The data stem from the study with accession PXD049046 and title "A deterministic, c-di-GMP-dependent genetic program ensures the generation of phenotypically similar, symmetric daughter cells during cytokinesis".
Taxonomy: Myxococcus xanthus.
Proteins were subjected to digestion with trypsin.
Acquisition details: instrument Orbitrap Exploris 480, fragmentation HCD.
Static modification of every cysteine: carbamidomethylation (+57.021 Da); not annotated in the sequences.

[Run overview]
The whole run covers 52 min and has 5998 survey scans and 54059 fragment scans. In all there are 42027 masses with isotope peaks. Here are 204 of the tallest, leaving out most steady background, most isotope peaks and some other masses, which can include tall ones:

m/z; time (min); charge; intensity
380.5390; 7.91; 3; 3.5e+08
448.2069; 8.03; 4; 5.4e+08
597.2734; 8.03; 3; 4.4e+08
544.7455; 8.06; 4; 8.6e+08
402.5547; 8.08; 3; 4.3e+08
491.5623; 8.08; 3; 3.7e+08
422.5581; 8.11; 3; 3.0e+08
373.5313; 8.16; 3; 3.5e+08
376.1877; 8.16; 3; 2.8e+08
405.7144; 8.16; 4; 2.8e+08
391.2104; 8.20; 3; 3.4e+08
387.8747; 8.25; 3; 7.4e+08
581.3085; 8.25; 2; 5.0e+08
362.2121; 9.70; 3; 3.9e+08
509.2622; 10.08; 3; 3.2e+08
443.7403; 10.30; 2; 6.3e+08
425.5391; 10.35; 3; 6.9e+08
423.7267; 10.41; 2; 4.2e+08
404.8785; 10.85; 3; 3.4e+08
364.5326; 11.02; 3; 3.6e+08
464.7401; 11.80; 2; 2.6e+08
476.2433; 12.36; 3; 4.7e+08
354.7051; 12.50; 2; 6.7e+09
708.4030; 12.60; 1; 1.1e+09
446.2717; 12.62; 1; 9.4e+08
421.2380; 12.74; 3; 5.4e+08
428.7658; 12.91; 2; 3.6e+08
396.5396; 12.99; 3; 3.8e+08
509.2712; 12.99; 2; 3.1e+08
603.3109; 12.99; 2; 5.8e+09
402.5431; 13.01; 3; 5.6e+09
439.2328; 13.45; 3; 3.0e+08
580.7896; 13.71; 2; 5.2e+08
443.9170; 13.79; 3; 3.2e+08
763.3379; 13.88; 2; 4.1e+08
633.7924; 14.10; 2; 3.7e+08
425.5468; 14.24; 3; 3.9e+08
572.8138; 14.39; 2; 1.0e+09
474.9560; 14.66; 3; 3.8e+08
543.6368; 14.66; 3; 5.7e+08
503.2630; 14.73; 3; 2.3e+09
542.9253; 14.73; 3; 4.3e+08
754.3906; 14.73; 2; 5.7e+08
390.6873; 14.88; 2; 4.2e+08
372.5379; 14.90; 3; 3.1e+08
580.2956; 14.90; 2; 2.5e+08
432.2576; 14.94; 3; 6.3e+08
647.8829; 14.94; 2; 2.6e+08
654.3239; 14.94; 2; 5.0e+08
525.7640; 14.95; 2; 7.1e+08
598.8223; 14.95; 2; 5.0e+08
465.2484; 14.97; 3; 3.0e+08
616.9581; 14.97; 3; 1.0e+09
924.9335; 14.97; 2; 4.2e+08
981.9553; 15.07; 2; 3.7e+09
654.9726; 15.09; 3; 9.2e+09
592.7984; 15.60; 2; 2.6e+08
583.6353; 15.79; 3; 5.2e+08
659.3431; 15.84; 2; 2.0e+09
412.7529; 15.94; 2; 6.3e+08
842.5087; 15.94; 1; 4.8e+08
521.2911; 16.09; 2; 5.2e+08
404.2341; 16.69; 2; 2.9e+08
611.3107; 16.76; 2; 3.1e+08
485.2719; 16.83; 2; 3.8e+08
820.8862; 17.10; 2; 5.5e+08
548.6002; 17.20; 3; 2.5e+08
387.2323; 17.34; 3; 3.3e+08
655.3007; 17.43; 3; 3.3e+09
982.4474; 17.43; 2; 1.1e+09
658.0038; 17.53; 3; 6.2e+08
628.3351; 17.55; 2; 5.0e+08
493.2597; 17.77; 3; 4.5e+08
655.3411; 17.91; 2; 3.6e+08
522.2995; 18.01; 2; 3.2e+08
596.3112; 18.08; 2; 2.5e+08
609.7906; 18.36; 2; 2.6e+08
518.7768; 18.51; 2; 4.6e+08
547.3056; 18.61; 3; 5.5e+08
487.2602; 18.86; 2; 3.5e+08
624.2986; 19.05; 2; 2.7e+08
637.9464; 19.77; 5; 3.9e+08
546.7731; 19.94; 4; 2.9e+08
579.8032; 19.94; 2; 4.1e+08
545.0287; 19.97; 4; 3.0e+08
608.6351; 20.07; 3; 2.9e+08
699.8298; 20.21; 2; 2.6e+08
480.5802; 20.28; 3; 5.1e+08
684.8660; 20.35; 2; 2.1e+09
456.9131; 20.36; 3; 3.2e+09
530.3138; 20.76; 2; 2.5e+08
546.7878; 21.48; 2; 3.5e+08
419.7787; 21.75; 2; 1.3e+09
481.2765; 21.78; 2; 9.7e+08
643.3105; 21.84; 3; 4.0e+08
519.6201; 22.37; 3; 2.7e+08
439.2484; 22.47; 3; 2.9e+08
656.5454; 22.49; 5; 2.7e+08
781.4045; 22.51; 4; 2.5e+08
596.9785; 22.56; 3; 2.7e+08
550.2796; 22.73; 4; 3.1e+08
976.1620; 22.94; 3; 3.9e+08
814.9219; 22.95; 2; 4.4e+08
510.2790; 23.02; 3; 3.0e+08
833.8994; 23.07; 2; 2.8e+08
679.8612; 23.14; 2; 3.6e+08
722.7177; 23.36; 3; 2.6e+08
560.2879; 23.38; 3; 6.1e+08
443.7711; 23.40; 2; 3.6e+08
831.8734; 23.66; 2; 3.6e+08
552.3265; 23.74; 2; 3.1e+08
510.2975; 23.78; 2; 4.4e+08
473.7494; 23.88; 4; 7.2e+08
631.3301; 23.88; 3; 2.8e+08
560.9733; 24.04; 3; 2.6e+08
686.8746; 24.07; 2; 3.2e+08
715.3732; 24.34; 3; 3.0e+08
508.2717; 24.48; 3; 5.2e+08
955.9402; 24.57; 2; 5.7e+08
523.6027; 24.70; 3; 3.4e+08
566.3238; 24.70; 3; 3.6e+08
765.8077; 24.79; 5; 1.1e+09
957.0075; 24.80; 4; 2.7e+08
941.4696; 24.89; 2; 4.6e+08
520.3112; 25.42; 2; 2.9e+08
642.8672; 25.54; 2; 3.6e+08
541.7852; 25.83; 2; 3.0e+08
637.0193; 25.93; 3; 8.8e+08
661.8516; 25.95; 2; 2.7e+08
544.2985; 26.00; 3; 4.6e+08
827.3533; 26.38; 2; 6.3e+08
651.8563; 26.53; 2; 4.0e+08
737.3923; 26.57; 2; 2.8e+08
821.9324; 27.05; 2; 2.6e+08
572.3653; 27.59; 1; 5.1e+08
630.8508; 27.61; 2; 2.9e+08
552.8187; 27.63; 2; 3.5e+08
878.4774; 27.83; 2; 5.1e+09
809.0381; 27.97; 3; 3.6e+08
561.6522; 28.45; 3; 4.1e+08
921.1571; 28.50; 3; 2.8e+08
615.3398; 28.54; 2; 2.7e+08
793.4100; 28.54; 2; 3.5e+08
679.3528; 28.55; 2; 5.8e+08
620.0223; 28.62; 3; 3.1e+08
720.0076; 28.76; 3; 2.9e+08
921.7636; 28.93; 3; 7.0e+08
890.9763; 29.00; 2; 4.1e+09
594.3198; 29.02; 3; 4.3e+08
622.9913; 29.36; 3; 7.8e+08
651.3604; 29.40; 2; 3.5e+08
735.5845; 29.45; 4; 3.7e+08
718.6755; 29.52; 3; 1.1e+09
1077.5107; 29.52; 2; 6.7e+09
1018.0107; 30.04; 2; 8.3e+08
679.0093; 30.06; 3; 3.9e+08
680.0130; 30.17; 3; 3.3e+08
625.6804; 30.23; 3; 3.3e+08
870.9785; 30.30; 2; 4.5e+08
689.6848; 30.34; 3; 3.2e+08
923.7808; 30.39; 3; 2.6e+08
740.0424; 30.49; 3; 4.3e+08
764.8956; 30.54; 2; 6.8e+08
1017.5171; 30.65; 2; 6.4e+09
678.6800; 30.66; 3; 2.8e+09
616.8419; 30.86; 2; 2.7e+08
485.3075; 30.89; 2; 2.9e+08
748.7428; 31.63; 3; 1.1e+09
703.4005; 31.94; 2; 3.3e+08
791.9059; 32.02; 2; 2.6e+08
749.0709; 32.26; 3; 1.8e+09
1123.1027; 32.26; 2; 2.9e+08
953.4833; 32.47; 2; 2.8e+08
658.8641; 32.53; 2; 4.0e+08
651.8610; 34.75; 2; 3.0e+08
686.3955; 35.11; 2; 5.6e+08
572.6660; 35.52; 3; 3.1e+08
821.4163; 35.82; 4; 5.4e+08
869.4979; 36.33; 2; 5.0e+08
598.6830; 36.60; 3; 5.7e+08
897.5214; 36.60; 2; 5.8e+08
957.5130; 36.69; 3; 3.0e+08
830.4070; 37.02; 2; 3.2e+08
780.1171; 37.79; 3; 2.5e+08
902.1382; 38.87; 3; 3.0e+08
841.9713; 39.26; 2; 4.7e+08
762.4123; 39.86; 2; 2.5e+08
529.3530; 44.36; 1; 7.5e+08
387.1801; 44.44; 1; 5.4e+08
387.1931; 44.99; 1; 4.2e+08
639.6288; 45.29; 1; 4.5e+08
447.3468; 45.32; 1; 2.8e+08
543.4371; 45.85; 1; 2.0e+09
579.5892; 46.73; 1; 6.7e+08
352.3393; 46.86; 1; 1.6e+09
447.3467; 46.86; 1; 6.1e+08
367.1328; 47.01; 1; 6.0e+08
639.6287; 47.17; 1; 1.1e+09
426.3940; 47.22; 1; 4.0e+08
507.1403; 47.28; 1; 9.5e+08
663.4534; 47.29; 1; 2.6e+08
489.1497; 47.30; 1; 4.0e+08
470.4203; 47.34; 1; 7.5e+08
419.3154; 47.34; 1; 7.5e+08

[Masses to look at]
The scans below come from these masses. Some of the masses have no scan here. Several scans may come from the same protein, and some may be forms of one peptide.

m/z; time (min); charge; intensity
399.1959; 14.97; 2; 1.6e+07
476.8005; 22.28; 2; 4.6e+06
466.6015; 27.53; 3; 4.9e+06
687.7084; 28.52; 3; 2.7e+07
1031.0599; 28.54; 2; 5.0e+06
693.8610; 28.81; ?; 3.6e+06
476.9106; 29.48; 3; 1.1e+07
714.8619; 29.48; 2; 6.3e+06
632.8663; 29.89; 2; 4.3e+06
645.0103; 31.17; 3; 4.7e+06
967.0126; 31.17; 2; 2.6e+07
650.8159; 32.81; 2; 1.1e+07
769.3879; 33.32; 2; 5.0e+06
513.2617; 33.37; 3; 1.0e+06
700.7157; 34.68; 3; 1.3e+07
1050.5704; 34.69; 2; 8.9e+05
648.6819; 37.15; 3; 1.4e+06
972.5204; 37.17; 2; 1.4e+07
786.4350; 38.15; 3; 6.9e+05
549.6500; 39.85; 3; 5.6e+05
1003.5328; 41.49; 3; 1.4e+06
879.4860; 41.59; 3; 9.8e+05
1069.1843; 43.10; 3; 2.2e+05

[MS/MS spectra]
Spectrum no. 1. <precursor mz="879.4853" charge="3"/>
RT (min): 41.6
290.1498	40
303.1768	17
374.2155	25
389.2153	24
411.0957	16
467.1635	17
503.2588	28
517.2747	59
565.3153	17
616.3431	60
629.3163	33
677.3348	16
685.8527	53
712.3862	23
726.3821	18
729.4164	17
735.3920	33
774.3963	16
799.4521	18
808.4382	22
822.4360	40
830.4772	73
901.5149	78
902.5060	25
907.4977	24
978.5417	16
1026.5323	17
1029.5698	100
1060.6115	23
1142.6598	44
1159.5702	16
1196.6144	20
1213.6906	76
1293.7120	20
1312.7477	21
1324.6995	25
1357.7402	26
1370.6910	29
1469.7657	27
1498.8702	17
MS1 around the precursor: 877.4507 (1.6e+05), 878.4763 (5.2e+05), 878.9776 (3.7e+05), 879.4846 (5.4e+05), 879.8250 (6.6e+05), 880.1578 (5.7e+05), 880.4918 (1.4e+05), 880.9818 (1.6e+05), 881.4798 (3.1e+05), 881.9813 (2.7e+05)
What each peak is: 303.18 y3; 374.22 y4; 503.26 y5; 616.34 y6; 729.42 y7; 830.48 y8; 901.51 y9; 1029.57 y10; 1142.66 y11; 1213.69 y12; 1312.75 y13; 1060.61 y21++; 290.15 b3; 389.22 b4; 517.27 b5; 1026.53 b10; 1324.70 b13; 712.39 y7-NH3
Plausible peptides:
1. FAAVQPAINNLGQVAIQATLLEAAGR 99%

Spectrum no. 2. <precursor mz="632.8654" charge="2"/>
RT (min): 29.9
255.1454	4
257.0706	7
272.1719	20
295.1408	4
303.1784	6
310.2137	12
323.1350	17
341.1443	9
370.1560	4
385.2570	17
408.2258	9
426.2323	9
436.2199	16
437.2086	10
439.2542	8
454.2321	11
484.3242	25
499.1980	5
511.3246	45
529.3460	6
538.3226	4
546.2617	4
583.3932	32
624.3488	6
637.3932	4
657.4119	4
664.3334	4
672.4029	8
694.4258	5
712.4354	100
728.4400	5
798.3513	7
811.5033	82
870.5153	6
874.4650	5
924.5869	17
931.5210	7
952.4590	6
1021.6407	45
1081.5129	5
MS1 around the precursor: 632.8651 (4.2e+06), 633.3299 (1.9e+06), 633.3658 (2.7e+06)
What each peak is: 272.17 y2; 385.26 y3; 484.32 y4; 583.39 y5; 712.44 y6; 811.50 y7; 924.59 y8; 1021.64 y9; 511.32 y9++; 341.14 b3; 454.23 b4; 255.15 y2-NH3; 694.43 y6-H2O; 323.14 b3-H2O; 436.22 b4-H2O; 664.33 b6-H2O; 426.23 a4; 624.35 p-NH3++; 310.21 int PLV; 439.25 int PLVE; 538.32 int PLVEV; 637.39 int PLVEVV
Plausible peptides:
1. ENPLVEVVLPR 99%

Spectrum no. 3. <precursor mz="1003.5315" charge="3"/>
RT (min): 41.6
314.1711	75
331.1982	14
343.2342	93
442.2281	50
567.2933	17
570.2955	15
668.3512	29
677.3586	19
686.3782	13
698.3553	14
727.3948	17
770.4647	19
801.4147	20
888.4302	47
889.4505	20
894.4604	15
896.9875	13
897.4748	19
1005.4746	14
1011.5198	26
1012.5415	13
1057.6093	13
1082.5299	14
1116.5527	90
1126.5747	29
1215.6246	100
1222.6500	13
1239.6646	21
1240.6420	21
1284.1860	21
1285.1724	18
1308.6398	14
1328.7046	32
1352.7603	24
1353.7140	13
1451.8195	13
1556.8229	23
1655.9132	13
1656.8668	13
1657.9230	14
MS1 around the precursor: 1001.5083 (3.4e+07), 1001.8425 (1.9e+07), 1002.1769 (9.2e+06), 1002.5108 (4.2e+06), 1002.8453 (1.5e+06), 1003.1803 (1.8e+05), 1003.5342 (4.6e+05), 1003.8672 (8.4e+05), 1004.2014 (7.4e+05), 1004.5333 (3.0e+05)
What each peak is: 343.23 y3; 686.38 y6; 801.41 y7; 888.43 y8; 1116.55 y10; 1215.62 y11; 1328.70 y12; 1556.82 y14; 1655.91 y15; 1284.19 y26++; 314.17 b3; 442.23 b4; 1011.52 b11; 1082.53 b12; 1353.71 b15
Plausible peptides:
1. DVVQPAGSSVAAGTLVDLIVLDSDTNQPVK 90%

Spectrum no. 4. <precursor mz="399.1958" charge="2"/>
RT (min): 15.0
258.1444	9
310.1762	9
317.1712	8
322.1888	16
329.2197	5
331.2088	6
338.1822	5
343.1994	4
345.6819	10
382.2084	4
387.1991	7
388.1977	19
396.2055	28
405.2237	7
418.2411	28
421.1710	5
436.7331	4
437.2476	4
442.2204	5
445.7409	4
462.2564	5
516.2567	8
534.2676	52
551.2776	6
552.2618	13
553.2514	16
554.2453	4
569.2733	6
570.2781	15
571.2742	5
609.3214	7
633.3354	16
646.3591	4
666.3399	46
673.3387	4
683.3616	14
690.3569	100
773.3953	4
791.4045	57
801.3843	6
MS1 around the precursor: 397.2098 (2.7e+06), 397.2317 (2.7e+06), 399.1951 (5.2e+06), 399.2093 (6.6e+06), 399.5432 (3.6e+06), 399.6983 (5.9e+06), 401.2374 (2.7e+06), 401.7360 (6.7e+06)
What each peak is: 462.26 y4; 609.32 y5; 666.34 y6; 343.20 y3-H2O
Plausible peptides:
1. MGFTDVK 90%
Further peaks fit a co-eluting peptide: HVTVNDLSVGR [z=3] - 331.21 y3; 338.18 b3; 418.24 y4; 437.25 b4

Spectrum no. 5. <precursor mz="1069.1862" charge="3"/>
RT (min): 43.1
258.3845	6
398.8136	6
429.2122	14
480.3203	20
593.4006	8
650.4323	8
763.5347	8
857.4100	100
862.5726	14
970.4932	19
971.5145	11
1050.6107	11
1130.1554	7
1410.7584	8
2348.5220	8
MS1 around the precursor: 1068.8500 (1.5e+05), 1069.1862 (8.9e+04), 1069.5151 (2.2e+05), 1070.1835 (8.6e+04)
What each peak is: none made
Plausible peptides: none found

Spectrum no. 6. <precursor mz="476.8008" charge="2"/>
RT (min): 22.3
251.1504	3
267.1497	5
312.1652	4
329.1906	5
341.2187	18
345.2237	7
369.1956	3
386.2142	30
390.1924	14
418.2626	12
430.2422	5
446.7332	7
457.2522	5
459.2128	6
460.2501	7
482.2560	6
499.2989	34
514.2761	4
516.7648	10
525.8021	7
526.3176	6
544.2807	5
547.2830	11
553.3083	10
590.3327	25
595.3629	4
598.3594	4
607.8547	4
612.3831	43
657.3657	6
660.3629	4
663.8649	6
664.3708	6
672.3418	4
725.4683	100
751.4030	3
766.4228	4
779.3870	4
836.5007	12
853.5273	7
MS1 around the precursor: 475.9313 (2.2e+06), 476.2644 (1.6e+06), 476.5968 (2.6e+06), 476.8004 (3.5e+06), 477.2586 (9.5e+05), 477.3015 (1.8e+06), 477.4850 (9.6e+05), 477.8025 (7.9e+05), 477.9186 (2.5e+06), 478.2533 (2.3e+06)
What each peak is: 329.19 y3; 386.21 y4; 499.30 y5; 612.38 y6; 725.47 y7; 853.53 y8; 341.22 b3; 312.17 y3-NH3; 595.36 y6-NH3; 836.50 y8-NH3
Plausible peptides:
1. VQLLLGGPR 99%

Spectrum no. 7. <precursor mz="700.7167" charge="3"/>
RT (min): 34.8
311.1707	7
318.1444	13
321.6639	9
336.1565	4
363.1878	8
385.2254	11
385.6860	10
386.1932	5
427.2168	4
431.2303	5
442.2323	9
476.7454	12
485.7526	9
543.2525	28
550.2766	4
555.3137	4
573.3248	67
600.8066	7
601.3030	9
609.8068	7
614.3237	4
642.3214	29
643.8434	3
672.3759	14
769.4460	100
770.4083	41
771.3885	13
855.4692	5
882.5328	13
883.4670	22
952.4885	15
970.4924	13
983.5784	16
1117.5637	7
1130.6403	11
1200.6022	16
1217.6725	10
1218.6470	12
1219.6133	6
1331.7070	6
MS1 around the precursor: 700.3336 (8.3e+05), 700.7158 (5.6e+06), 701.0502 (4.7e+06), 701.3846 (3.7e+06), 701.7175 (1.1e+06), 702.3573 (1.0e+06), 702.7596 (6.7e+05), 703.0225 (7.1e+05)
What each peak is: 363.19 y3; 573.32 y5; 769.45 y7; 385.23 y7++; 882.53 y8; 983.58 y9; 1130.64 y10; 1217.67 y11; 543.25 b5; 642.32 b6; 321.66 b6++; 385.69 b7++; 883.47 b8; 442.23 b8++; 970.49 b9; 485.75 b9++; 1117.56 b10; 609.81 b11++; 1331.71 b12; 555.31 y5-H2O; 952.49 b9-H2O; 476.75 b9-H2O++; 550.28 b10-H2O++; 1200.60 b11-H2O; 600.81 b11-H2O++; 601.30 b11-NH3++; 614.32 a6; 855.47 a8; 318.14 int SFT-H2O; 336.16 int SFT; 427.22 int PLSE
Plausible peptides:
1. RDDGVVQLSFTLPVPLSEK 99%

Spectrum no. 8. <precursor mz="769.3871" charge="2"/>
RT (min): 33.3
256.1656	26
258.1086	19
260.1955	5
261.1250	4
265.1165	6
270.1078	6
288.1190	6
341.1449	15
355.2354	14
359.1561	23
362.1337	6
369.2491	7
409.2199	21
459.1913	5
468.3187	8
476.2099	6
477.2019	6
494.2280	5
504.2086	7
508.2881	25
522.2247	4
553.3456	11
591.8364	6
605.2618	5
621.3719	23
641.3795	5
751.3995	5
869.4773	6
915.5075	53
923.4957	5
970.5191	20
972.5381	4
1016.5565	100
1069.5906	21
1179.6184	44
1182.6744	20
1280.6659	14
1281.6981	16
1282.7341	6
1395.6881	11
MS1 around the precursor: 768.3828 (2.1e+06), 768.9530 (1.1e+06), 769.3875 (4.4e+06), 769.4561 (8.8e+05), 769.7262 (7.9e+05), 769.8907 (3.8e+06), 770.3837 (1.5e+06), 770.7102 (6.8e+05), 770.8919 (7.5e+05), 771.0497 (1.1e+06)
What each peak is: 409.22 y3; 508.29 y4; 621.37 y5; 915.51 y7; 1016.56 y8; 1179.62 y9; 1280.67 y10; 1395.69 y11; 258.11 b3; 359.16 b4; 522.22 b5; 341.14 b4-H2O; 504.21 b5-H2O; 605.26 b6-H2O; 494.23 a5; 265.12 int TY; 270.11 int ADT-H2O; 288.12 int ADT
Plausible peptides:
1. AADTYTFFIVYAR 99%
Further peaks fit a co-eluting peptide: GVVVLVTTHLEELK [z=2] - 256.17 b3; 260.20 y2; 355.24 b4; 468.32 b5; 869.48 y7; 970.52 y8; 1069.59 y9; 1182.67 y10

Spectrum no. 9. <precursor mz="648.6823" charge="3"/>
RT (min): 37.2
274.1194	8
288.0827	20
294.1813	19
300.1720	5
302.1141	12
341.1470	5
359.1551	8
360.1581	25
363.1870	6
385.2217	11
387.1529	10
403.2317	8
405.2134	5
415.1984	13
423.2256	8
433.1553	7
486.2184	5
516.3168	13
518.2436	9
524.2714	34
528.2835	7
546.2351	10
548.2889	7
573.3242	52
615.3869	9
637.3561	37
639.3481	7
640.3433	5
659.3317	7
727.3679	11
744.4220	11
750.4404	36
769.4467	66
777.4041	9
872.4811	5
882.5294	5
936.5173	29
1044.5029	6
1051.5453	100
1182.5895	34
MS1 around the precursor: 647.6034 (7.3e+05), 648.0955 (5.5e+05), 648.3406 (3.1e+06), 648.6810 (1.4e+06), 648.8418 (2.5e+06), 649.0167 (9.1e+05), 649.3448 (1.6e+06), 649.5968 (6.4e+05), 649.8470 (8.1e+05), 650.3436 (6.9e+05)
Against scan 7, this peptide measures about 156.10 Da lighter. Recurring here: scan 7's y3, y5, y7, y7++ and y8. Shifted by that mass: scan 7's b5 to 387.15 (b4 here), b6 to 486.22 (b5 here), b8 to 727.37 (b7 here).
What each peak is: 363.19 y3; 573.32 y5; 769.45 y7; 385.22 y7++; 882.53 y8; 288.08 b3; 387.15 b4; 486.22 b5; 727.37 b7; 1044.50 b10-H2O; 359.16 a4
Plausible peptides:
1. DDGVVQLSFTLPVPLSEK 90%
Further peaks fit a co-eluting peptide: IMDWLITEFK [z=2] - 294.18 y2; 360.16 b3; 423.23 y3; 524.27 y4; 546.24 b4; 637.36 y5; 750.44 y6; 936.52 y7; 1051.55 y8; 1182.59 y9

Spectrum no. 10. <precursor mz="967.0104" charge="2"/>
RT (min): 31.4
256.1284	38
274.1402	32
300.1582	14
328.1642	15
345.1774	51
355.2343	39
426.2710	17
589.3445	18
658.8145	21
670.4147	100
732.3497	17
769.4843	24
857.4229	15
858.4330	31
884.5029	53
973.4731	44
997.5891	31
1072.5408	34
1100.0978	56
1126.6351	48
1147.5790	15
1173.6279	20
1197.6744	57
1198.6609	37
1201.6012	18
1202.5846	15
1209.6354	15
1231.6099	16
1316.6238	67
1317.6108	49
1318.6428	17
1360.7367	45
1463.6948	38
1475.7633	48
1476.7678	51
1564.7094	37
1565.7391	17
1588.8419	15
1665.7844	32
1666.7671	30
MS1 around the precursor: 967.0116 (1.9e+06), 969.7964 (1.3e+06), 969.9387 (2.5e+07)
What each peak is: 670.41 y6; 769.48 y7; 884.50 y8; 997.59 y9; 1126.64 y10; 1197.67 y11; 1360.74 y12; 1475.76 y13; 1588.84 y14; 274.14 b3; 345.18 b4; 256.13 b3-H2O; 300.16 int ALD; 1476.77 y13 M+1
Plausible peptides:
1. SSVALDYAEIDVPEVVVK 99%

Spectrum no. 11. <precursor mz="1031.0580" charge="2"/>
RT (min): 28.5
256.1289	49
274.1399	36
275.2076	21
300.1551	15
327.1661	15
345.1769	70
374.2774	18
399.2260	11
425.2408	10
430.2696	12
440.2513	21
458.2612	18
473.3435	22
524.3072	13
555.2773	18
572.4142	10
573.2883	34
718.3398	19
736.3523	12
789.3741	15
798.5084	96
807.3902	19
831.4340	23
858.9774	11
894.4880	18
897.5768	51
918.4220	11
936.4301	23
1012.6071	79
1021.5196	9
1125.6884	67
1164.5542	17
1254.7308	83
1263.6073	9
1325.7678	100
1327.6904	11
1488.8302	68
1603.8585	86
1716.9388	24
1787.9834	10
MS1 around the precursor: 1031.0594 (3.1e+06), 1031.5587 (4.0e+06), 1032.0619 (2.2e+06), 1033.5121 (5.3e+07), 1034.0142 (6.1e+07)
Against scan 10, the neutral mass is about 128.10 Da heavier. Shared peaks include that scan's b3 and b4. Moved by the same mass: that scan's y6 to 798.51 (y7 here), y7 to 897.58 (y8 here), y8 to 1012.61 (y9 here), y9 to 1125.69 (y10 here), y10 to 1254.73 (y11 here).
What each peak is: 275.21 y2; 374.28 y3; 473.34 y4; 572.41 y5; 798.51 y7; 897.58 y8; 1012.61 y9; 1125.69 y10; 1254.73 y11; 1325.77 y12; 1488.83 y13; 1603.86 y14; 1716.94 y15; 858.98 y15++; 1787.98 y16; 894.49 y16++; 274.14 b3; 345.18 b4; 458.26 b5; 573.29 b6; 736.35 b7; 807.39 b8; 936.43 b9; 1263.61 b12; 256.13 b3-H2O; 327.17 b4-H2O; 440.25 b5-H2O; 555.28 b6-H2O; 718.34 b7-H2O; 789.37 b8-H2O; 918.42 b9-H2O; 430.27 a5; 300.16 int ALD; 399.23 int VALD; 425.24 int IDVP; 524.31 int PEVVV
Plausible peptides:
1. SSVALDYAEIDVPEVVVKK 99%

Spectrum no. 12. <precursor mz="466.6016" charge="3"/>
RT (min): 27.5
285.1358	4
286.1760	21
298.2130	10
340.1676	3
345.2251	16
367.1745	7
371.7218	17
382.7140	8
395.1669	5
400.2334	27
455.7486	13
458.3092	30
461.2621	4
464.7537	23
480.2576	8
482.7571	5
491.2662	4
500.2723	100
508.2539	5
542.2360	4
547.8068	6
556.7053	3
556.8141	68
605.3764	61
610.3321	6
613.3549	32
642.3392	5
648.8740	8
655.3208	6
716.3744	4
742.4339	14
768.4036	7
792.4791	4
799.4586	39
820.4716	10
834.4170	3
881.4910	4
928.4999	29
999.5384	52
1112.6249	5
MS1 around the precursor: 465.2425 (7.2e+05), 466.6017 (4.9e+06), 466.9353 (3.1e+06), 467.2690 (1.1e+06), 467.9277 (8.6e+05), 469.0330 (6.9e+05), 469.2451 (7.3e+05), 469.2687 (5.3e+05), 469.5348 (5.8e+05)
What each peak is: 345.23 y3; 458.31 y4; 605.38 y5; 742.43 y6; 371.72 y6++; 799.46 y7; 400.23 y7++; 928.50 y8; 464.75 y8++; 999.54 y9; 500.27 y9++; 1112.62 y10; 556.81 y10++; 613.35 y11++; 648.87 y12++; 286.18 b3; 455.75 y8-H2O++; 491.27 y9-H2O++; 547.81 y10-H2O++; 285.14 int HF; 298.21 int ALL; 395.17 int AEGH
Plausible peptides:
1. TALLAEGHFLIGR 99%

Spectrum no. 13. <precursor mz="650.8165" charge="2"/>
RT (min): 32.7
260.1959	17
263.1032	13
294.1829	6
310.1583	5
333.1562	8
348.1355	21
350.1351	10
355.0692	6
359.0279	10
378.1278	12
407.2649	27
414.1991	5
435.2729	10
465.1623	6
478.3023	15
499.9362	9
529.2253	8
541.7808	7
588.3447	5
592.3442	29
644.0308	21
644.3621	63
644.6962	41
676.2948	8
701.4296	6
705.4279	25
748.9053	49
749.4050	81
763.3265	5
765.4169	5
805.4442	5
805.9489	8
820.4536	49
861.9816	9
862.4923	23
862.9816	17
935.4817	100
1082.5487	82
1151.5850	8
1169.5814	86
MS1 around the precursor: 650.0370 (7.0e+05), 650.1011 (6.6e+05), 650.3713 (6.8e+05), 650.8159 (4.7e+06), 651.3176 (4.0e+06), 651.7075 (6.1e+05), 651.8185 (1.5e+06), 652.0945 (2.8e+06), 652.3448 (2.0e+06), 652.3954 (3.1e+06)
What each peak is: 260.20 y2; 407.26 y3; 478.30 y4; 592.34 y5; 705.43 y6; 820.45 y7; 935.48 y8; 1082.55 y9; 541.78 y9++; 1169.58 y10; 348.14 b3-H2O; 263.10 int FD; 333.16 int NAF; 350.14 int SFD; 378.13 int FDD; 414.20 int DLNA; 465.16 int SFDD
Plausible peptides:
1. MSFDDLNAFIK 99%

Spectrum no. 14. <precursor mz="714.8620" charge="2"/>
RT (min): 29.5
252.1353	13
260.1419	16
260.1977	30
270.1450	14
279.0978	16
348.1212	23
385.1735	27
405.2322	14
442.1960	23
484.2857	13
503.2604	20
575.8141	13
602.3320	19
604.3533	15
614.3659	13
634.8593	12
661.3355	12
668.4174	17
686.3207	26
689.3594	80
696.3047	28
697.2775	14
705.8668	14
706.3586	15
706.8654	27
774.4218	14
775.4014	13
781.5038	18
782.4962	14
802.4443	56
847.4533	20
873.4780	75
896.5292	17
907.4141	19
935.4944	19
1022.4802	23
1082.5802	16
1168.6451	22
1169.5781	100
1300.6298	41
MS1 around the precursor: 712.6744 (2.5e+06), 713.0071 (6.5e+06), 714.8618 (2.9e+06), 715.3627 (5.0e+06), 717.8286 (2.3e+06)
Relative to scan 13, this peptide measures about 128.09 Da heavier. The peaks in common include that scan's y2, y8 and y10.
What each peak is: 260.20 y2; 935.49 y8; 1169.58 y10; 1300.63 y11; 260.14 b2; 1022.48 b9; 802.44 y7-H2O; 705.87 p-H2O++; 706.36 p-NH3++
Plausible peptides:
1. KMSFDDLNAFIK 90%

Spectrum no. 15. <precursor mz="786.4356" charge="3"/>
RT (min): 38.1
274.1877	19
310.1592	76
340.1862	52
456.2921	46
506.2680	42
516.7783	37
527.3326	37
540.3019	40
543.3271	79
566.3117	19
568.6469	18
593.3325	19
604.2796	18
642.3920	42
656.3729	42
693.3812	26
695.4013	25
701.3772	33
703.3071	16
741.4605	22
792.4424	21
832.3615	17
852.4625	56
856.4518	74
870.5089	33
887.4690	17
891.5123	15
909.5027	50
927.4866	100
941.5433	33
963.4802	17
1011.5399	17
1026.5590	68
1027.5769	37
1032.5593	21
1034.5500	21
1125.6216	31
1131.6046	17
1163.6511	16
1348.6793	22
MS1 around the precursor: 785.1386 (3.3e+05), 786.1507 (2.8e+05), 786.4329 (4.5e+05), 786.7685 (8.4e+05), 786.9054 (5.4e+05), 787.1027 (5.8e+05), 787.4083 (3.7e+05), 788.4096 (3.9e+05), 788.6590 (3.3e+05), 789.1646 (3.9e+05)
What each peak is: 456.29 y4; 527.33 y5; 656.37 y6; 856.45 y8; 927.49 y9; 1026.56 y10; 1125.62 y11; 909.50 y16++; 540.30 b5; 852.46 y15-NH3++; 340.19 int PLE; 792.44 int PLGAK(+226.08)V
Plausible peptides:
1. LSPLEPLGAK(+226.08)VVAAEEAPALR 40%

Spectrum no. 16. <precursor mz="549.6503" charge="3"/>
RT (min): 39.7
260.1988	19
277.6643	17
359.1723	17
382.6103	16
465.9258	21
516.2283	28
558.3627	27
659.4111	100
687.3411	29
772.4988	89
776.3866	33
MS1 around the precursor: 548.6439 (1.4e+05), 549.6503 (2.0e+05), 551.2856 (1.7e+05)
What each peak is: 260.20 y2; 558.36 y5; 659.41 y6; 772.50 y7; 776.39 b7; 687.34 b6-H2O
Plausible peptides:
1. FLTDVEAVLTQAVIK 90%

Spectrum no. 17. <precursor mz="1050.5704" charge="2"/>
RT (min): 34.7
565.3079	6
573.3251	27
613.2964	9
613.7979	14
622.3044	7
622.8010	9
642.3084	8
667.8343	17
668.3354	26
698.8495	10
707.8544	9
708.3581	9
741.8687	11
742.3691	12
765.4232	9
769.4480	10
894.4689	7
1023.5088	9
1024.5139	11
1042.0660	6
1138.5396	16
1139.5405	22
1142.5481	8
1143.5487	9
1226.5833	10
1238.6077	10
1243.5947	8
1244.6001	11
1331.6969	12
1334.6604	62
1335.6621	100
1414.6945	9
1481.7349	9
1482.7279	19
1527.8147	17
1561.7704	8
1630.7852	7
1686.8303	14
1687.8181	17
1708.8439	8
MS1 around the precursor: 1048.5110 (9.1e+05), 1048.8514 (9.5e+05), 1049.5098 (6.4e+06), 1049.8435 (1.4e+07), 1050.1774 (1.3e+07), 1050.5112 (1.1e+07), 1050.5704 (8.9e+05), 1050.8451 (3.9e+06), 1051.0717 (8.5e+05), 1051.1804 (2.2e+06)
Same neutral mass as scan 7, in a different charge state and at about the same time. Shared peaks include that scan's b12, y5 and y7.
What each peak is: 573.33 y5; 769.45 y7; 1331.70 b12; 1527.81 b14; 1042.07 p-NH3++
Plausible peptides:
1. RDDGVVQLSFTLPVPLSEK 60%

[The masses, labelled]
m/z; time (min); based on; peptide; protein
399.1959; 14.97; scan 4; MGFTDVK; kamE
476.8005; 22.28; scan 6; VQLLLGGPR; kamE
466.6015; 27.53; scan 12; TALLAEGHFLIGR; pyrE
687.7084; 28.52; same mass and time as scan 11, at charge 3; SSVALDYAEIDVPEVVVKK; kamE
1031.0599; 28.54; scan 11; SSVALDYAEIDVPEVVVKK; kamE
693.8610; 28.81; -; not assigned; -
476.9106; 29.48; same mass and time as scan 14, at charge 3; KMSFDDLNAFIK; kamE
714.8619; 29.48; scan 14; KMSFDDLNAFIK; kamE
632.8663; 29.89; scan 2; ENPLVEVVLPR; Lipoprotein (Q1CX74)
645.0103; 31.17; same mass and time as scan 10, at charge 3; SSVALDYAEIDVPEVVVK; kamE
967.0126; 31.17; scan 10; SSVALDYAEIDVPEVVVK; kamE
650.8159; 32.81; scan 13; MSFDDLNAFIK; kamE
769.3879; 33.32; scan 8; AADTYTFFIVYAR; kamE
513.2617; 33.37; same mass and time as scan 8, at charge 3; AADTYTFFIVYAR; kamE
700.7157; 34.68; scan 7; RDDGVVQLSFTLPVPLSEK; kamE
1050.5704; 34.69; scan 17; RDDGVVQLSFTLPVPLSEK (uncertain); kamE, if the peptide is right
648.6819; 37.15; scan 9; DDGVVQLSFTLPVPLSEK; kamE
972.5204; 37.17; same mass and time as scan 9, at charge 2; DDGVVQLSFTLPVPLSEK; kamE
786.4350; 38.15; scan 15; LSPLEPLGAK(+226.08)VVAAEEAPALR (only a guess); Uncharacterized protein (Q1CZ53), if the peptide is right
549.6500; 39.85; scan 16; FLTDVEAVLTQAVIK; Uncharacterized protein (Q1CZ53)
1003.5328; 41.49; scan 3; DVVQPAGSSVAAGTLVDLIVLDSDTNQPVK; Lipoprotein (Q1CX74)
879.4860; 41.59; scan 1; FAAVQPAINNLGQVAIQATLLEAAGR; MYXO-CTERM domain-containing protein (Q1D177)
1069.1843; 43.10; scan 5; not assigned; -

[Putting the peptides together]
- Scans 2 and 3: 2 peptides of Lipoprotein (MXAN_6884, Q1CX74). These scans cover residues 51-80 and 115-125 of its 178 residues.
- Scans 4, 6, 7, 8, 9, 10, 11, 13 and 14: 9 peptides of D-lysine 5,6-aminomutase, beta subunit (kamE, Q1D464). These scans cover residues 16-34, 46-52, 59-101 and 203-211 of its 261 residues. Scan 17 may belong here too.